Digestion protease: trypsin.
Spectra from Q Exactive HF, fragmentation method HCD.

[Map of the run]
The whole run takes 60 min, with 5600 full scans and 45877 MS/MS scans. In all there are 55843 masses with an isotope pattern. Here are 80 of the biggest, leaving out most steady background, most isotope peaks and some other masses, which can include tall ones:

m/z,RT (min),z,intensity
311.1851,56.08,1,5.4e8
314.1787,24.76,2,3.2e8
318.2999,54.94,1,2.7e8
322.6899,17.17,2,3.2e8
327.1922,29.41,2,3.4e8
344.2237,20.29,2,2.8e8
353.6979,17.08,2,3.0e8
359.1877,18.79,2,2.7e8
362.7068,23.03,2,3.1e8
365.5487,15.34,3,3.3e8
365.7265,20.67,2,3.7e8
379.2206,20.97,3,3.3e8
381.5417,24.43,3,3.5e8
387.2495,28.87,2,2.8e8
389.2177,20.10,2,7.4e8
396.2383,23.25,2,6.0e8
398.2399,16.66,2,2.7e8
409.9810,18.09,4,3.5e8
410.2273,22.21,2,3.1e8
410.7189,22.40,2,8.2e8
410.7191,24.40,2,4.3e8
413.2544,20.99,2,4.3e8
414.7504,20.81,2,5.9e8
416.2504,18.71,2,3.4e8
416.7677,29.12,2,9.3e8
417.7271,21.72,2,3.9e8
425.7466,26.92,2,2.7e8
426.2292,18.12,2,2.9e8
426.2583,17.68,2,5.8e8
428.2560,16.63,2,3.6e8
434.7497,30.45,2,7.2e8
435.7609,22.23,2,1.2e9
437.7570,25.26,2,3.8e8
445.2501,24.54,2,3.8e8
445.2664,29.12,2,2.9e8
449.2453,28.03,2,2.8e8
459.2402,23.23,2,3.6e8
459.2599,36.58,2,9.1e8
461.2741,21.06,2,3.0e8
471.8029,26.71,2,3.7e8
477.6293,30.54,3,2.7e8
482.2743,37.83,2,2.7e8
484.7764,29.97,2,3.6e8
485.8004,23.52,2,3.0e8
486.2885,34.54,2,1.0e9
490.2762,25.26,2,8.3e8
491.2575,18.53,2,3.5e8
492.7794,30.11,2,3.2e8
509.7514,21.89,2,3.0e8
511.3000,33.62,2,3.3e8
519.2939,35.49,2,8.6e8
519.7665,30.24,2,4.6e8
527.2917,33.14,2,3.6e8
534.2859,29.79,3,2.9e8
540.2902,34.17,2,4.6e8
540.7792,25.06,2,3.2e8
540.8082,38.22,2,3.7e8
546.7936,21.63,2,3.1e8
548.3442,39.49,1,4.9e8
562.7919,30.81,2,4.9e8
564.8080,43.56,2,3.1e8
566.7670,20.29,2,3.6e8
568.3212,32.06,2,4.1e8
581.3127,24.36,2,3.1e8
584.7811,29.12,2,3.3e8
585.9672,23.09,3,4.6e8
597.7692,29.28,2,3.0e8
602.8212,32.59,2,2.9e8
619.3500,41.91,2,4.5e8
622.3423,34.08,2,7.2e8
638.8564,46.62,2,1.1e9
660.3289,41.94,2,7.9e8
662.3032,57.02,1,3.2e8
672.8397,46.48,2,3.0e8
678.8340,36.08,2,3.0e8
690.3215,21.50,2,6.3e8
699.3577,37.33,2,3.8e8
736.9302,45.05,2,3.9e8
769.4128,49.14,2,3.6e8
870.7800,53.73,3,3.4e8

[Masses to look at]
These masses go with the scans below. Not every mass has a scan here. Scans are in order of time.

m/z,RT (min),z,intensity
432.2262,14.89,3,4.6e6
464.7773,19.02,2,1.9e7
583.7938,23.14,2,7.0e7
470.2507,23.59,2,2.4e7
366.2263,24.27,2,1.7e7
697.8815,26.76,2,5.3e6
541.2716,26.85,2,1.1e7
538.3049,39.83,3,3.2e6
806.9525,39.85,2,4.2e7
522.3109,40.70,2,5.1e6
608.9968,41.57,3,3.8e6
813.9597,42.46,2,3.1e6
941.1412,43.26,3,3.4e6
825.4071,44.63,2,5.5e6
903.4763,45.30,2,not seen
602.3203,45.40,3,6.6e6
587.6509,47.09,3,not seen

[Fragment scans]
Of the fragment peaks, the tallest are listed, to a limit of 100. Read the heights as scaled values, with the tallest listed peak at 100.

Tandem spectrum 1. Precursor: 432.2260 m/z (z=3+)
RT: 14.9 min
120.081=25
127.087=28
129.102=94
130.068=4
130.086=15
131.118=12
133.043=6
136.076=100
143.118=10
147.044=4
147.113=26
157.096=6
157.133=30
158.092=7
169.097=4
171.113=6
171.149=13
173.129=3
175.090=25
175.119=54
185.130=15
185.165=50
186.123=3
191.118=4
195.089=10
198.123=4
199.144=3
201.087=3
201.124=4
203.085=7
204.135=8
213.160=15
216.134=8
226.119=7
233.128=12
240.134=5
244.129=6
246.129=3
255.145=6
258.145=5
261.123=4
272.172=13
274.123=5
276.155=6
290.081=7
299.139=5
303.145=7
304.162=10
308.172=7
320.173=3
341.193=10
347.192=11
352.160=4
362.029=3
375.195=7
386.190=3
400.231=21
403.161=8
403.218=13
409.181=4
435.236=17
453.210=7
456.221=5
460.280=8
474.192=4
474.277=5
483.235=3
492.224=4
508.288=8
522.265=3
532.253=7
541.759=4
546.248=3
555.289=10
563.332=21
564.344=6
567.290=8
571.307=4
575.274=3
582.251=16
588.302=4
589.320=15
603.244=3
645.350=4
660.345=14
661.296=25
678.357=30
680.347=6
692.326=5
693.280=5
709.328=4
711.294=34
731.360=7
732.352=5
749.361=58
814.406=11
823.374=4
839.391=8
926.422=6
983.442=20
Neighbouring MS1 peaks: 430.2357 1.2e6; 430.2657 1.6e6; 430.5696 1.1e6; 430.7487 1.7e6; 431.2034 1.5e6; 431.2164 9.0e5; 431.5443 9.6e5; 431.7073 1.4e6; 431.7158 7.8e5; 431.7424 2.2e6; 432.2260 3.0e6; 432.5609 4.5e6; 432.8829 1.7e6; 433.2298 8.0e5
Best candidate: IVVGSKEEYDR [near certain]
Assignments: immonium Y at 136.076 | y1-NH3 at 158.092 | y1 at 175.119 | a2 at 185.165 | b2 at 213.160 | int. VGS-H2O at 226.119 | int. VGS at 244.129 | y3 at 453.210 | y8++ at 492.224 | y9++ at 541.759 | y4 at 582.251 | y5-H2O at 693.280 | y5 at 711.294 | y6 at 839.391 | y7 at 926.422 | y8 at 983.442

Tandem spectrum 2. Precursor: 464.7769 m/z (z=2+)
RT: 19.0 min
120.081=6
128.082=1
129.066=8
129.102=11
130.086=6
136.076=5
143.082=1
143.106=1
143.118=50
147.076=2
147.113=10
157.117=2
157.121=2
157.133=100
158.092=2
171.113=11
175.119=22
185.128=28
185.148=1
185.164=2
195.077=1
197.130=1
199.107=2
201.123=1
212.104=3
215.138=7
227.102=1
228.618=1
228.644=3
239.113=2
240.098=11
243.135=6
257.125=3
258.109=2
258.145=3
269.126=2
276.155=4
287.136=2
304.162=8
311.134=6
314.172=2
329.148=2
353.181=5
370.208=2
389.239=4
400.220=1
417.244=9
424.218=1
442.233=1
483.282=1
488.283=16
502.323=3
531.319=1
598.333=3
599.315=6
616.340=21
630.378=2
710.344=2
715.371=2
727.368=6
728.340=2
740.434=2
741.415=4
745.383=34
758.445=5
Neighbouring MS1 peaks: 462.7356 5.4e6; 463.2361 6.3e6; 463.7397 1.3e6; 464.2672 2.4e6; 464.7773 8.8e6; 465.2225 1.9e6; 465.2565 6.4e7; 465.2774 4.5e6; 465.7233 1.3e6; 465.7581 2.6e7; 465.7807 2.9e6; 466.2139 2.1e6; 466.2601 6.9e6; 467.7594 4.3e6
Best candidate: AVQQILEK [very likely]
Assignments: y1-H2O at 129.102 | y1-NH3 at 130.086 | a2 at 143.118 | y1 at 147.113 | b2 at 171.113 | y2-H2O at 258.145 | y2 at 276.155 | int. QQI at 370.208 | y3 at 389.239 | y4 at 502.323 | y5 at 630.378 | y6-H2O at 740.434 | y6-NH3 at 741.415 | y6 at 758.445
Probably mixed in: ALEQALER [z=2] - y1 at 175.119 | b2 at 185.128 | y2 at 304.162 | b3 at 314.172 | y3 at 417.244 | y4 at 488.283 | y5 at 616.340 | y6 at 745.383

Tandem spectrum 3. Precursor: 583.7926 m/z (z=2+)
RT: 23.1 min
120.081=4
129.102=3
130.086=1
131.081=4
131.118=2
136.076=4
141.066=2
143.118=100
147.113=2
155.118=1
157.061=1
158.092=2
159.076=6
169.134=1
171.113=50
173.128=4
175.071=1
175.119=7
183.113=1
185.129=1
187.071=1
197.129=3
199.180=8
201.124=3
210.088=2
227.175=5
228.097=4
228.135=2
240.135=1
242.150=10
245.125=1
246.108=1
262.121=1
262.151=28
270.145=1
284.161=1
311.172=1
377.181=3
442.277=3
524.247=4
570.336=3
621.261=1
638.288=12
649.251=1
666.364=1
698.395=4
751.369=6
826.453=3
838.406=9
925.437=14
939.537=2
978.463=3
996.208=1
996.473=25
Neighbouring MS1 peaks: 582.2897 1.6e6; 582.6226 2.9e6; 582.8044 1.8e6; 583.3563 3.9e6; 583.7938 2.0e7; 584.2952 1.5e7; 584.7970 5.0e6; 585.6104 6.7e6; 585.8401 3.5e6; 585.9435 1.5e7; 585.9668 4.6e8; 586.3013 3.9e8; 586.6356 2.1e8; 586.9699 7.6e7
Best candidate: AVASSLNFDSR [near certain]
Assignments: immonium F at 120.081 | int. AS-CO at 131.081 | int. AS-H2O at 141.066 | a2 at 143.118 | int. SS-H2O at 157.061 | y1-NH3 at 158.092 | int. AS at 159.076 | b2 at 171.113 | int. SL-CO at 173.128 | int. SS at 175.071 | y1 at 175.119 | int. SL-H2O at 183.113 | int. SL at 201.124 | int. ASS-H2O at 228.097 | int. LN at 228.135 | b3 at 242.150 | y2-NH3 at 245.125 | int. ASS at 246.108 | int. NF at 262.121 | y2 at 262.151 | b4-H2O at 311.172 | y3 at 377.181 | y4 at 524.247 | y5-NH3 at 621.261 | y5 at 638.288 | y6 at 751.369 | y7 at 838.406 | y8 at 925.437 | y9-H2O at 978.463 | y9 at 996.473

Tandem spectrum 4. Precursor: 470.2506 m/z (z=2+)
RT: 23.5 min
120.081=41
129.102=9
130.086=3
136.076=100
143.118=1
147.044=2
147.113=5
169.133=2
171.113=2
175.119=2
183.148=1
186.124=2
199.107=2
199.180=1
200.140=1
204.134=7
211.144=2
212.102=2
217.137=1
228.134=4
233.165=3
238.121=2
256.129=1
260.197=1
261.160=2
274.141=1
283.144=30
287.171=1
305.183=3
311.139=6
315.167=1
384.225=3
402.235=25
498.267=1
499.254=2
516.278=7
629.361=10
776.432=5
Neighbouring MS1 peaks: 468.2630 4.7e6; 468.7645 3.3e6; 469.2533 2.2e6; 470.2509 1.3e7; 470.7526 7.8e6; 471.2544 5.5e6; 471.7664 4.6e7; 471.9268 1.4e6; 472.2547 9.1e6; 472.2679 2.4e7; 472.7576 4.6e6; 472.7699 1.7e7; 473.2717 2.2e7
Best candidate: YFINPTGK [near certain]
Assignments: immonium F at 120.081 | y1-H2O at 129.102 | y1-NH3 at 130.086 | immonium Y at 136.076 | y1 at 147.113 | int. PT-CO at 171.113 | y2-H2O at 186.124 | int. PT at 199.107 | int. IN-CO at 200.140 | y2 at 204.134 | int. NP at 212.102 | int. IN at 228.134 | int. FI-CO at 233.165 | int. PTG-H2O at 238.121 | int. PTG at 256.129 | int. FI at 261.160 | a2 at 283.144 | y3-H2O at 287.171 | y3 at 305.183 | b2 at 311.139 | y4-H2O at 384.225 | y4 at 402.235 | y5-H2O at 498.267 | y5-NH3 at 499.254 | y5 at 516.278 | y6 at 629.361 | y7 at 776.432

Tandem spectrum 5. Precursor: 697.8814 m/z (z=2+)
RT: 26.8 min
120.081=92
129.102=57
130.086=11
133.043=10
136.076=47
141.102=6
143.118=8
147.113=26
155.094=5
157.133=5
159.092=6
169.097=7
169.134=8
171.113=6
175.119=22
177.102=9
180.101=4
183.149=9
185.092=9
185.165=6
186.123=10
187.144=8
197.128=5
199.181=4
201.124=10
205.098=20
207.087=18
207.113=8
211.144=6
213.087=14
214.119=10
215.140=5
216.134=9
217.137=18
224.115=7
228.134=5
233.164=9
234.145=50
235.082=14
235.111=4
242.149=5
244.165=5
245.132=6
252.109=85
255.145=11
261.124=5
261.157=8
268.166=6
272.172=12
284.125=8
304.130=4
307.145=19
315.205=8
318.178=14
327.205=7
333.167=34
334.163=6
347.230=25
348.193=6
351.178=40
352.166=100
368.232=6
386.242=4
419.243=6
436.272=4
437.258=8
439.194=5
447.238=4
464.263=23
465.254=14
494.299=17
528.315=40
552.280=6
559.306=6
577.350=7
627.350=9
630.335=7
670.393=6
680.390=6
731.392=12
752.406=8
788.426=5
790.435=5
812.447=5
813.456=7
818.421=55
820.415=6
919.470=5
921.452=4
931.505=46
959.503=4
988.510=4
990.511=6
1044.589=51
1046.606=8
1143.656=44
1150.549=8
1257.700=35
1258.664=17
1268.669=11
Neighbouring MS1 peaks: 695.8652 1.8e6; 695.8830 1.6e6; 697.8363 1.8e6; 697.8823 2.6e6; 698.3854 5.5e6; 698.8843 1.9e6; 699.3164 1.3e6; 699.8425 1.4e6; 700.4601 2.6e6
Best candidate: HNVLISTAGMVPR [near certain]
Assignments: y1 at 175.119 | a2 at 224.115 | b2-NH3 at 235.082 | b2 at 252.109 | y2-NH3 at 255.145 | y2 at 272.172 | int. NVL at 327.205 | b3-H2O at 333.167 | b3 at 351.178 | b4 at 464.263 | y5 at 559.306 | b5 at 577.350 | y6 at 630.335 | y7 at 731.392 | y8 at 818.421 | y9 at 931.505 | y10 at 1044.589 | y11 at 1143.656 | y12 at 1257.700

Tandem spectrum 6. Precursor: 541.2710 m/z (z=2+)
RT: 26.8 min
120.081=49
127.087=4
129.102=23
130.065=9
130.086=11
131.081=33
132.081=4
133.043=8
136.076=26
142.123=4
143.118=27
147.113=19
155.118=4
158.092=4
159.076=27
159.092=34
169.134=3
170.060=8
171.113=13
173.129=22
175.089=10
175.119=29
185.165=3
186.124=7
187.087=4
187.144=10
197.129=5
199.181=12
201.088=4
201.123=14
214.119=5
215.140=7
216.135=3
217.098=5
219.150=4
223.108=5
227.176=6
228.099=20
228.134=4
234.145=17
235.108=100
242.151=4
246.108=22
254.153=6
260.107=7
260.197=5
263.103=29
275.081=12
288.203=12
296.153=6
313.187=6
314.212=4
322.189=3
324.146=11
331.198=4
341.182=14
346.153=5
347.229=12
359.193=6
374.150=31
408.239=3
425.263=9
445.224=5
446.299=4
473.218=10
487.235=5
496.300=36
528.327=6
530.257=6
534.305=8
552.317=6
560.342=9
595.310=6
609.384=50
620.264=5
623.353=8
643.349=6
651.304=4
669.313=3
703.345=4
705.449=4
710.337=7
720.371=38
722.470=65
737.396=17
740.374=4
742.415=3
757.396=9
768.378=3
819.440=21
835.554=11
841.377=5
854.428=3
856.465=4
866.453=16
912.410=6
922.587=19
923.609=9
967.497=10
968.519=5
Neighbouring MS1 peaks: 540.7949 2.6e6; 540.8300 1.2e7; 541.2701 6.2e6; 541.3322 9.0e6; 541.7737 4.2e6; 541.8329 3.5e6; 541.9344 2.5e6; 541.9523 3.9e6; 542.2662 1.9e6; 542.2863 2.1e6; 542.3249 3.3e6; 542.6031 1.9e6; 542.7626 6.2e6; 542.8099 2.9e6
Best candidate: DFVC[Carbamidomethyl]NVISK [near certain]
Assignments: immonium F at 120.081 | y1-H2O at 129.102 | y1-NH3 at 130.086 | immonium C(cam) at 133.043 | y1 at 147.113 | y4-NH3++ at 215.140 | y2-H2O at 216.135 | y2 at 234.145 | a2 at 235.108 | b2 at 263.103 | y3 at 347.229 | int. VC[Carbamidomethyl]N at 374.150 | y4 at 446.299 | int. VC[Carbamidomethyl]NV at 473.218 | int. C[Carbamidomethyl]NVI at 487.235 | y5 at 560.342 | y6-NH3 at 703.345 | y6 at 720.371 | y7 at 819.440
Probably mixed in: SASILIAHLR [z=2] - b2 at 159.076 | y1 at 175.119 | b3 at 246.108 | y2 at 288.203 | b4 at 359.193 | y3 at 425.263 | y4 at 496.300 | y5 at 609.384 | y6 at 722.470 | y7 at 835.554 | y8 at 922.587

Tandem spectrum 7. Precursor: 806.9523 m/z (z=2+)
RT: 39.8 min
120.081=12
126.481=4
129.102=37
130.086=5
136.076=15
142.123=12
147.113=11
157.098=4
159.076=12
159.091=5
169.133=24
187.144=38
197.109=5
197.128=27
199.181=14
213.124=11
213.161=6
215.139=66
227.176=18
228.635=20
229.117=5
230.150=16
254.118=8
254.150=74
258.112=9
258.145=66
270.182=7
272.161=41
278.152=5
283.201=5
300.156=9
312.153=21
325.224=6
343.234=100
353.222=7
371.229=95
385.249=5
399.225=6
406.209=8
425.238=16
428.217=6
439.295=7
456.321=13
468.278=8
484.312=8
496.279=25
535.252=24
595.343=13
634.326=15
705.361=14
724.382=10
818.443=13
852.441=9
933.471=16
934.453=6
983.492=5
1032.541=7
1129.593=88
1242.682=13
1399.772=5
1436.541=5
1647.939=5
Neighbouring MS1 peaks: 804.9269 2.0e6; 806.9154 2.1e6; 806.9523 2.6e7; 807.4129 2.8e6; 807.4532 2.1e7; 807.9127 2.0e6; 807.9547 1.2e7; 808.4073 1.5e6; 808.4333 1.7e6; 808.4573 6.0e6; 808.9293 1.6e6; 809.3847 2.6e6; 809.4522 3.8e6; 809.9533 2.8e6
Best candidate: ITGVIPVDLAVEQMK [near certain]
Assignments: y1-H2O at 129.102 | y1-NH3 at 130.086 | y1 at 147.113 | int. GV at 157.098 | int. TG at 159.076 | a2 at 187.144 | b2-H2O at 197.128 | int. VI at 213.161 | b2 at 215.139 | int. DL at 229.117 | b3-H2O at 254.150 | int. TGV at 258.145 | int. GVI at 270.182 | b3 at 272.161 | y2 at 278.152 | int. DLA at 300.156 | int. PVD at 312.153 | a4 at 343.234 | b4-H2O at 353.222 | b4 at 371.229 | int. VDLA at 399.225 | y3 at 406.209 | int. IPVD at 425.238 | int. AVEQ at 428.217 | a5 at 456.321 | b5 at 484.312 | int. PVDLA at 496.279 | y4 at 535.252 | int. PVDLAV at 595.343 | y5 at 634.326 | y6 at 705.361 | y7 at 818.443 | y8 at 933.471 | y9 at 1032.541 | y10 at 1129.593 | y11 at 1242.682

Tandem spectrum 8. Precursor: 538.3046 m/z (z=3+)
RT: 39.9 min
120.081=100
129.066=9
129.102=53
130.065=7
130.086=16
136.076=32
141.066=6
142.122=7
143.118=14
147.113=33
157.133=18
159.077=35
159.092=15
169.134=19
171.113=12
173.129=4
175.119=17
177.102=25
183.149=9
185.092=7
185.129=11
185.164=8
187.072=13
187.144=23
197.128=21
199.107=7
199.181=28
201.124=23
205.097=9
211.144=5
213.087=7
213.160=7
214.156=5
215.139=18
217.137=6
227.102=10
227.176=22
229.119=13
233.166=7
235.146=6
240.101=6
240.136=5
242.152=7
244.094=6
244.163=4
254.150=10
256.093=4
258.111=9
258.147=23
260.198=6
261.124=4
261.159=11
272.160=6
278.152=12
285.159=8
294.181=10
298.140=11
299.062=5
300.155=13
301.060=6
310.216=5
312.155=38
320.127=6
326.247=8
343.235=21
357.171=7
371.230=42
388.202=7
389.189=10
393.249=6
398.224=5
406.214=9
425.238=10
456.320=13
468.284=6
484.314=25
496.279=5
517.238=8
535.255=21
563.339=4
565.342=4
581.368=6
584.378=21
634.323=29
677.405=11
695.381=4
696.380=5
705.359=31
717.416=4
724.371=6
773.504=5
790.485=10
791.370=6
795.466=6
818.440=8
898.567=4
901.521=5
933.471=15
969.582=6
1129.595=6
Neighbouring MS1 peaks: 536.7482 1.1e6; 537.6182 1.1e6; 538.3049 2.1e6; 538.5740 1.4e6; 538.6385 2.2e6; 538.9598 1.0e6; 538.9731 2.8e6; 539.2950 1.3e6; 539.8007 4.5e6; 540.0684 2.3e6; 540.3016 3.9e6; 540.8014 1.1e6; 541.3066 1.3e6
Same neutral mass as scan 7, in a different charge state and at about the same time. Shared peaks include scan 7's y2, y3, y4, y5, y6, y7, y8 and y10.
Best candidate: ITGVIPVDLAVEQMK [near certain]
Assignments: y1-H2O at 129.102 | y1-NH3 at 130.086 | y1 at 147.113 | a2 at 187.144 | b2-H2O at 197.128 | b2 at 215.139 | int. TGV-H2O at 240.136 | a3 at 244.163 | b3-H2O at 254.150 | int. TGV at 258.147 | y2-NH3 at 261.124 | b3 at 272.160 | y2 at 278.152 | int. DLA at 300.155 | int. PVD at 312.155 | a4 at 343.235 | b4 at 371.230 | y3-H2O at 388.202 | y3-NH3 at 389.189 | y3 at 406.214 | int. IPVD at 425.238 | a5 at 456.320 | b5 at 484.314 | int. PVDLA at 496.279 | y4-H2O at 517.238 | y4 at 535.255 | b6 at 581.368 | y5 at 634.323 | y6 at 705.359 | b8 at 795.466 | y7 at 818.440 | y8 at 933.471 | y10 at 1129.595

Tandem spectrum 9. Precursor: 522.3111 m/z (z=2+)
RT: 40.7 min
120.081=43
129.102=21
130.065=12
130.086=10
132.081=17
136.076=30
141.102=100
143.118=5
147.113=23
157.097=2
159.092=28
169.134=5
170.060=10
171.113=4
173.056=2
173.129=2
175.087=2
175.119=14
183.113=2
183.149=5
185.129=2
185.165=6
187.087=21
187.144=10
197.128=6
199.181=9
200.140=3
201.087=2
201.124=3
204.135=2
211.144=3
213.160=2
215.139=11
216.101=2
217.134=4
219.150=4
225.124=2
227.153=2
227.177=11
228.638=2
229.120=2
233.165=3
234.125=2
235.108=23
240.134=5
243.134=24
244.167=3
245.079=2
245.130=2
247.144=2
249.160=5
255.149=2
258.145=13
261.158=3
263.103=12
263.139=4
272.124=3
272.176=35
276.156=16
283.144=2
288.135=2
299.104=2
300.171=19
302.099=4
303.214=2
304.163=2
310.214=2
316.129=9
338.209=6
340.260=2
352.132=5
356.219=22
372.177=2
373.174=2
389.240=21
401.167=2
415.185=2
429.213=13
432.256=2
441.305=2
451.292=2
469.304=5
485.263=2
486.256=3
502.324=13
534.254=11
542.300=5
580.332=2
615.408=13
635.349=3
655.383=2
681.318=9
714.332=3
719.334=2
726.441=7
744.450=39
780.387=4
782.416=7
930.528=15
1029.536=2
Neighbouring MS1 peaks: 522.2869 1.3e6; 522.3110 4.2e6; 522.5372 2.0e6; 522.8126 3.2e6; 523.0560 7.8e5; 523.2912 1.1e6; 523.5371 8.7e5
Best candidate: LWELLLEK [near certain]
Assignments: y1-H2O at 129.102 | y1-NH3 at 130.086 | y1 at 147.113 | immonium W at 159.092 | y2-H2O at 258.145 | a2 at 272.176 | y2 at 276.156 | b2 at 300.171 | int. ELL-H2O at 338.209 | int. LLL at 340.260 | int. ELL at 356.219 | y3 at 389.240 | b3 at 429.213 | int. ELLL at 469.304 | y4 at 502.324 | b4 at 542.300 | y5 at 615.408 | b5 at 655.383 | y6-H2O at 726.441 | y6 at 744.450 | y7 at 930.528

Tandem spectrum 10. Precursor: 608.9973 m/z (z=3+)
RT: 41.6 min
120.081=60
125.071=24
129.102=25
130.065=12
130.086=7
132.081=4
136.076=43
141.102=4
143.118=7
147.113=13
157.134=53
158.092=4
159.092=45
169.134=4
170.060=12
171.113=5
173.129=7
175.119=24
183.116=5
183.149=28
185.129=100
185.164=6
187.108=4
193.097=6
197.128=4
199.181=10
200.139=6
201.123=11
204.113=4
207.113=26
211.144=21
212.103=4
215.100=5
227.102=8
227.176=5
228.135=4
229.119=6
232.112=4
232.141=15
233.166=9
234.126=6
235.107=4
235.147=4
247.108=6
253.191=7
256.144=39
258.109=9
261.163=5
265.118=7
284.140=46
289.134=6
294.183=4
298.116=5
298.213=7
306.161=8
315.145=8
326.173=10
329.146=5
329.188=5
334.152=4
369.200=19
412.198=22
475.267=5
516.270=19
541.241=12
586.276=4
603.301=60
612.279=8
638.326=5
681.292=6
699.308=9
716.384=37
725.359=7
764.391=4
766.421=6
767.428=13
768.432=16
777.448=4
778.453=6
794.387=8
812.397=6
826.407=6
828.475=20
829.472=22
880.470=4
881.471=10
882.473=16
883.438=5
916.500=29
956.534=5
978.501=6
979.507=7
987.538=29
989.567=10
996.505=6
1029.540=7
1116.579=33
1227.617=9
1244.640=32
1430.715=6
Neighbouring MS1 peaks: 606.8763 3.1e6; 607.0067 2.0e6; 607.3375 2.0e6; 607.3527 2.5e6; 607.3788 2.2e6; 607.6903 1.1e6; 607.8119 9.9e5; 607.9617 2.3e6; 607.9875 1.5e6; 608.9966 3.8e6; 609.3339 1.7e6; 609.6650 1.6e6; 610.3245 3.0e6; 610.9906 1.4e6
Best candidate: IALPWQEASLLSFHGR [near certain]
Assignments: immonium F at 120.081 | a2 at 157.134 | y1-NH3 at 158.092 | immonium W at 159.092 | int. SL-CO at 173.129 | y1 at 175.119 | int. LP-CO at 183.149 | b2 at 185.129 | int. LL-CO at 199.181 | int. SL at 201.123 | int. SF-CO at 207.113 | int. LP at 211.144 | int. LL at 227.176 | y2 at 232.141 | int. SF at 235.107 | int. PW-CO at 256.144 | int. QE at 258.109 | int. PW at 284.140 | b3 at 298.213 | int. WQ at 315.145 | int. QEA at 329.146 | y3 at 369.200 | int. PWQ at 412.198 | y4 at 516.270 | int. PWQE at 541.241 | y5-NH3 at 586.276 | y5 at 603.301 | int. PWQEA at 612.279 | int. PWQEAS at 699.308 | y6 at 716.384 | y13++ at 764.391 | y7 at 829.472 | y8 at 916.500 | b9-H2O at 978.501 | b9-H2O iso1 at 979.507 | y9 at 987.538 | y10 at 1116.579 | y11-NH3 at 1227.617 | y11 at 1244.640 | y12 at 1430.715

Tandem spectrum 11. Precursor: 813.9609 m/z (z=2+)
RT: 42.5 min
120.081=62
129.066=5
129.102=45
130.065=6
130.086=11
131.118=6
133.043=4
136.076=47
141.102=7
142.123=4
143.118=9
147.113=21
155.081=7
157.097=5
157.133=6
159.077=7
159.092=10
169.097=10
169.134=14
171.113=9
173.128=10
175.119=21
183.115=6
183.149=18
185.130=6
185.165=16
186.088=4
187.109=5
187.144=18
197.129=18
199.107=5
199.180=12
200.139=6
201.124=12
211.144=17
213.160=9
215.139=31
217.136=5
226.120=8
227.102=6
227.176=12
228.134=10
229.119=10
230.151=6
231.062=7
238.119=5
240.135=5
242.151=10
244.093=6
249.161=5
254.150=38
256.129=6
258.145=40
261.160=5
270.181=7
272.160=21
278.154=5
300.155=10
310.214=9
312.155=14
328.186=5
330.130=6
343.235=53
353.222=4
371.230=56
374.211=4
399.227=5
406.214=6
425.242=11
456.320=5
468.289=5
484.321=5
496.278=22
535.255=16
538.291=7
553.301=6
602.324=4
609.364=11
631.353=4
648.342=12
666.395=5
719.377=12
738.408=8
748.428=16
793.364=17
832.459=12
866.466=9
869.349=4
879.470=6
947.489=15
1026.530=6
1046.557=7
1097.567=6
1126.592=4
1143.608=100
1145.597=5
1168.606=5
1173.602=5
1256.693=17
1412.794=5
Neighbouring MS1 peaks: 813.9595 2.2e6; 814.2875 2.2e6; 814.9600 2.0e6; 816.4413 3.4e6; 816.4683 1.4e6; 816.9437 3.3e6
Best candidate: ITGVIPVDLAVE[Methyl]QMK [long shot]
Assignments: y1-H2O at 129.102 | y1-NH3 at 130.086 | y1 at 147.113 | a2 at 187.144 | b2-H2O at 197.129 | b2 at 215.139 | int. TGV-H2O at 240.135 | b3-H2O at 254.150 | int. TGV at 258.145 | int. GVI at 270.181 | b3 at 272.160 | y2 at 278.154 | int. DLA at 300.155 | int. VIP at 310.214 | int. PVD at 312.155 | int. VDL at 328.186 | a4 at 343.235 | b4-H2O at 353.222 | b4 at 371.230 | int. VDLA at 399.227 | y3 at 406.214 | int. IPVD at 425.242 | a5 at 456.320 | b5 at 484.321 | int. PVDLA at 496.278 | y5 at 648.342 | y6 at 719.377 | y7 at 832.459 | y8 at 947.489 | y9 at 1046.557 | y10-NH3 at 1126.592 | y10 at 1143.608 | y11 at 1256.693 | y13 at 1412.794

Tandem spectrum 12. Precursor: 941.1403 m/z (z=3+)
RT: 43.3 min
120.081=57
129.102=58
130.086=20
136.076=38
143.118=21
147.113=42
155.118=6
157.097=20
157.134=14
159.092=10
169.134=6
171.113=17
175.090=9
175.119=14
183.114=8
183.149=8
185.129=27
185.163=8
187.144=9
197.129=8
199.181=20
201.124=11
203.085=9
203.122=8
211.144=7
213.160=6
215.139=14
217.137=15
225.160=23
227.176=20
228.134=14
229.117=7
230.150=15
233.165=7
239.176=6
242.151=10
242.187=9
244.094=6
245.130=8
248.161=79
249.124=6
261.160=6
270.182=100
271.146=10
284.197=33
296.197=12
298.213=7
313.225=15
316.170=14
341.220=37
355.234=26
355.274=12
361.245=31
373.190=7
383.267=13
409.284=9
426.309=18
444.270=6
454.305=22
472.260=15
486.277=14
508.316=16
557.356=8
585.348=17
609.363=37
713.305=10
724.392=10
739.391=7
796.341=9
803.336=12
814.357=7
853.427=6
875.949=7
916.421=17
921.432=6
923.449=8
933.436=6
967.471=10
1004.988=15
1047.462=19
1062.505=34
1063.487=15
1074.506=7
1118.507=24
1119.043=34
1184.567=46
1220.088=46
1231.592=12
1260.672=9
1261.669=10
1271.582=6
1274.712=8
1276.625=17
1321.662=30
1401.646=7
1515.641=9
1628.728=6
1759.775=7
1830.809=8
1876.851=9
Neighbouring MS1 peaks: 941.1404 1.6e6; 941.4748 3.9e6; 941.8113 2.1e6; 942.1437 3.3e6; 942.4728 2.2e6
Best candidate: VGILAMLDEEC[Carbamidomethyl]LRPGTVNEDTFITK [near certain]
Assignments: immonium F at 120.081 | a2 at 129.102 | y1-NH3 at 130.086 | int. GI-CO at 143.118 | y1 at 147.113 | b2 at 157.097 | int. LA-CO at 157.134 | int. GI at 171.113 | int. AM-CO at 175.090 | int. TV-H2O at 183.114 | int. LA at 185.129 | int. IT-CO at 187.144 | int. IT-H2O at 197.129 | int. IL-CO at 199.181 | int. TV at 201.124 | int. AM at 203.085 | int. IT at 215.139 | int. ML-CO at 217.137 | int. IL at 227.176 | int. LD at 229.117 | y2-H2O at 230.150 | int. FI-CO at 233.165 | a3 at 242.187 | int. NE at 244.094 | int. ML at 245.130 | y2 at 248.161 | int. TF at 249.124 | int. FI at 261.160 | b3 at 270.182 | int. GIL at 284.197 | int. ILA at 298.213 | int. LAM at 316.170 | int. GILA at 355.234 | a4 at 355.274 | y3 at 361.245 | b4 at 383.267 | a5 at 426.309 | b5 at 454.305 | y4 at 508.316 | b6 at 585.348 | y5 at 609.363 | y6 at 724.392 | y13++ at 739.391 | y7 at 853.427 | y15++ at 875.949 | y8 at 967.471 | y17++ at 1004.988 | y18++ at 1062.505 | y19++ at 1119.043 | y20++ at 1184.567 | y21++ at 1220.088 | y22++ at 1276.625 | y12 at 1321.662

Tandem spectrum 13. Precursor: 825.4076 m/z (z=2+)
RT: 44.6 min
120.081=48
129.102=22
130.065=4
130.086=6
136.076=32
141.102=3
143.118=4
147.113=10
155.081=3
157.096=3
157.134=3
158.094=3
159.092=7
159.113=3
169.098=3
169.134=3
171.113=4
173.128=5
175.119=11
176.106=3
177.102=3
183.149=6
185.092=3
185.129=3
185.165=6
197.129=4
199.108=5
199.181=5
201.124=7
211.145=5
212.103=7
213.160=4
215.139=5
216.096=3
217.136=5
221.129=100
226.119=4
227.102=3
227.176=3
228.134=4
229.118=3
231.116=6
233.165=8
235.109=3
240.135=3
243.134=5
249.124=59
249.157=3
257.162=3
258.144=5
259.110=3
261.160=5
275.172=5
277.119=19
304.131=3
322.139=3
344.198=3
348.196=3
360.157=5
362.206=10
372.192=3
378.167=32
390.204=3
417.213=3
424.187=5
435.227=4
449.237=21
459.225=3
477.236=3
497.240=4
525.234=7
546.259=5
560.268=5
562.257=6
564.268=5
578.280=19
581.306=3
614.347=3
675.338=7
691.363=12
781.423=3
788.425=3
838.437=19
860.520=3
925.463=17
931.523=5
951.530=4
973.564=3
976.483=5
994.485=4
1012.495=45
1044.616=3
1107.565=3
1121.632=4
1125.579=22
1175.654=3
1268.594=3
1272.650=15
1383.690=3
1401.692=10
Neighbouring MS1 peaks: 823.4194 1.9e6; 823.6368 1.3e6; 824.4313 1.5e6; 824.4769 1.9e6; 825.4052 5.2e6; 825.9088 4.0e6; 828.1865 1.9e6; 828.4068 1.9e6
Best candidate: TFEFLSSFIESSQK [near certain]
Assignments: immonium F at 120.081 | y1-H2O at 129.102 | y1-NH3 at 130.086 | y1 at 147.113 | int. LS-CO at 173.128 | int. LS at 201.124 | int. IE-CO at 215.139 | int. SQ at 216.096 | a2 at 221.129 | b2-H2O at 231.116 | int. FL-CO at 233.165 | int. SF at 235.109 | int. IE at 243.134 | b2 at 249.124 | y2-H2O at 257.162 | y2-NH3 at 258.144 | int. FE-H2O at 259.110 | int. FL at 261.160 | y2 at 275.172 | int. FE at 277.119 | int. SSF-H2O at 304.131 | int. SSF at 322.139 | b3-H2O at 360.157 | y3 at 362.206 | int. EFL-H2O at 372.192 | b3 at 378.167 | int. EFL at 390.204 | int. FEF at 424.187 | int. FLSS at 435.227 | y4 at 449.237 | int. EFLS at 477.236 | a4 at 497.240 | b4 at 525.234 | y5-H2O at 560.268 | y5 at 578.280 | y6 at 691.363 | y7 at 838.437 | y8 at 925.463 | y9-H2O at 994.485 | y9 at 1012.495 | y10-H2O at 1107.565 | y10 at 1125.579 | y11 at 1272.650 | y12-H2O at 1383.690 | y12 at 1401.692

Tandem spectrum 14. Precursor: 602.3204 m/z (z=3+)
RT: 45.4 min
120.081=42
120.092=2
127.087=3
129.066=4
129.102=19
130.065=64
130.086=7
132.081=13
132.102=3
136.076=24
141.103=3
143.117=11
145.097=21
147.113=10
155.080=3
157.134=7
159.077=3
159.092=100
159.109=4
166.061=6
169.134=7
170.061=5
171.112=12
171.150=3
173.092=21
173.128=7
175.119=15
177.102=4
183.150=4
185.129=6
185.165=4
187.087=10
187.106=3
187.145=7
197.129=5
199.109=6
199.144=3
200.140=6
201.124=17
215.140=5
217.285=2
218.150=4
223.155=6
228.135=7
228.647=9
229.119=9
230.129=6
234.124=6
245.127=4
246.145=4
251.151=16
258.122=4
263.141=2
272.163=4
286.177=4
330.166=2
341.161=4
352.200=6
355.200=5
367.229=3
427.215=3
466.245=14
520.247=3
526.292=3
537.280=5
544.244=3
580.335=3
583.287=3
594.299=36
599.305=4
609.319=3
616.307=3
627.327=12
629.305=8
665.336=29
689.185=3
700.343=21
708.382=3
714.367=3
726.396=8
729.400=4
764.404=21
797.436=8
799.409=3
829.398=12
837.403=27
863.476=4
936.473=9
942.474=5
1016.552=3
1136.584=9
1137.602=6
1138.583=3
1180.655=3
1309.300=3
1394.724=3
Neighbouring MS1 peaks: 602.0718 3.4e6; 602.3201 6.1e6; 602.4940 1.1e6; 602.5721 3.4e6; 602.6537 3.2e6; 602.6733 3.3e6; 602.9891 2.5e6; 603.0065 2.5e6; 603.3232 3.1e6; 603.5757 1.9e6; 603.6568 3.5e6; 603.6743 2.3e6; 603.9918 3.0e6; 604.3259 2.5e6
Best candidate: TAIEEGIDLVVAGAGFSR [near certain]
Assignments: immonium F at 120.081 | a2 at 145.097 | b2-H2O at 155.080 | b2 at 173.092 | y1 at 175.119 | int. VAG at 228.135 | y2-NH3 at 245.127 | b3 at 286.177 | y4 at 466.245 | y5-NH3 at 520.247 | y5 at 537.280 | y6 at 594.299 | y7 at 665.336 | b7 at 714.367 | y8 at 764.404 | b8 at 829.398 | y9 at 863.476 | b9 at 942.474

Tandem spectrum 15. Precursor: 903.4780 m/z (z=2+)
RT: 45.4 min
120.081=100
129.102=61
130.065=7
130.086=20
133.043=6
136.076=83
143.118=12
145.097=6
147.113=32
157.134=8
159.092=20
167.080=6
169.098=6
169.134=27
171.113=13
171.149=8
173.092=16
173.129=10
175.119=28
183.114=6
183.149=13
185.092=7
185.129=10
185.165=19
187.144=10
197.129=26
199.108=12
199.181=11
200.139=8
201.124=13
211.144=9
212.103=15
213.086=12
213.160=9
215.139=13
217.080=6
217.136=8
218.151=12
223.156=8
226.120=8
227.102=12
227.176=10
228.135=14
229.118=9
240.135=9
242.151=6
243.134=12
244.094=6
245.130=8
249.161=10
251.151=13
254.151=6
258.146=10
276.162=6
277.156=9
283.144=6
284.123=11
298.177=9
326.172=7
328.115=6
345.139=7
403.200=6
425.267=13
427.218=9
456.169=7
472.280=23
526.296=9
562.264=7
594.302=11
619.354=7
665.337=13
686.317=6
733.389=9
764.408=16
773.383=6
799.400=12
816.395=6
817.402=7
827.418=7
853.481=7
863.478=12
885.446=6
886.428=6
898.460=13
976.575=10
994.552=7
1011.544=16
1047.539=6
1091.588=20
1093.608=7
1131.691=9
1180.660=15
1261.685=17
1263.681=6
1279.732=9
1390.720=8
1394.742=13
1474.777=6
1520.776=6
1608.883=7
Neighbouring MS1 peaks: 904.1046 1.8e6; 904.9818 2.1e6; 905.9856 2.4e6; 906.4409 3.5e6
Best candidate: TAIEEGIDLVVAGAGFSR with an M+1 precursor [near certain]
Assignments: immonium F at 120.081 | a2 at 145.097 | b2 at 173.092 | y1 at 175.119 | int. VAG at 228.135 | y6 at 594.302 | y7 at 665.337 | y8 at 764.408 | y9 at 863.478 | y11 at 1091.588 | y13 at 1261.685 | y14 at 1390.720

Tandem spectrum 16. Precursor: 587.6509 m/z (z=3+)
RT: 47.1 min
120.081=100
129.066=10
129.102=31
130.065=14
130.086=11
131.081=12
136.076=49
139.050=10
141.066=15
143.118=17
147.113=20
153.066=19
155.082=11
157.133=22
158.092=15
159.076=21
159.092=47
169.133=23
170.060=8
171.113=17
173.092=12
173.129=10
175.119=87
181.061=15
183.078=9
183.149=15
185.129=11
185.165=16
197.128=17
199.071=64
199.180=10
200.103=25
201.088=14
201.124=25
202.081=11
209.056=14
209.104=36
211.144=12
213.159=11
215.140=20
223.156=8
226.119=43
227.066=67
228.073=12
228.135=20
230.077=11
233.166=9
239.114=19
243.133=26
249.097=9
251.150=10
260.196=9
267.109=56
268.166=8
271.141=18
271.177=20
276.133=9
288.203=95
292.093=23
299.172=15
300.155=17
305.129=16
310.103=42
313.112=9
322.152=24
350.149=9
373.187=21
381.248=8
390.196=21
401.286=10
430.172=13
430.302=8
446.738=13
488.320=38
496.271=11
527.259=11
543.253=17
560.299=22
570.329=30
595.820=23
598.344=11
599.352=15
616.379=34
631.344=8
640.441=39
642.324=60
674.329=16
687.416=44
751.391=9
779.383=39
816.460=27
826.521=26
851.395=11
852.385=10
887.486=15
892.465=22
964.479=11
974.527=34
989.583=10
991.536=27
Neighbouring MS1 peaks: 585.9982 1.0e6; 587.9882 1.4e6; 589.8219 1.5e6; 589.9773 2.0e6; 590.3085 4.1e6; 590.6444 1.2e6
Best candidate: LGMPQFLSAEAQSLLR [near certain]
Assignments: immonium F at 120.081 | a2 at 143.118 | y1-NH3 at 158.092 | b2 at 171.113 | y1 at 175.119 | y2-NH3 at 271.177 | y2 at 288.203 | int. PQF at 373.187 | y3 at 401.286 | y4 at 488.320 | b5 at 527.259 | y5-NH3 at 599.352 | y5 at 616.379 | b6 at 674.329 | y6 at 687.416 | y7 at 816.460 | y8 at 887.486 | y9 at 974.527

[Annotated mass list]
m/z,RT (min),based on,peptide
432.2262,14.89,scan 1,IVVGSKEEYDR
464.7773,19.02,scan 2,AVQQILEK
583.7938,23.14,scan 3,AVASSLNFDSR
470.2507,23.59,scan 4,YFINPTGK
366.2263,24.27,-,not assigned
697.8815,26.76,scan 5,HNVLISTAGMVPR
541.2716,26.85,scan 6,DFVC[Carbamidomethyl]NVISK
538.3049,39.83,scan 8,ITGVIPVDLAVEQMK
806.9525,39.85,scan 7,ITGVIPVDLAVEQMK
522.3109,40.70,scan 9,LWELLLEK
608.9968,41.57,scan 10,IALPWQEASLLSFHGR
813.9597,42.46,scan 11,ITGVIPVDLAVE[Methyl]QMK (only a guess)
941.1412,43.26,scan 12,VGILAMLDEEC[Carbamidomethyl]LRPGTVNEDTFITK
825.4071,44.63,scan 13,TFEFLSSFIESSQK
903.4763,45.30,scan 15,TAIEEGIDLVVAGAGFSR with an M+1 precursor
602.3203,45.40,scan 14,TAIEEGIDLVVAGAGFSR
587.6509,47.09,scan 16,LGMPQFLSAEAQSLLR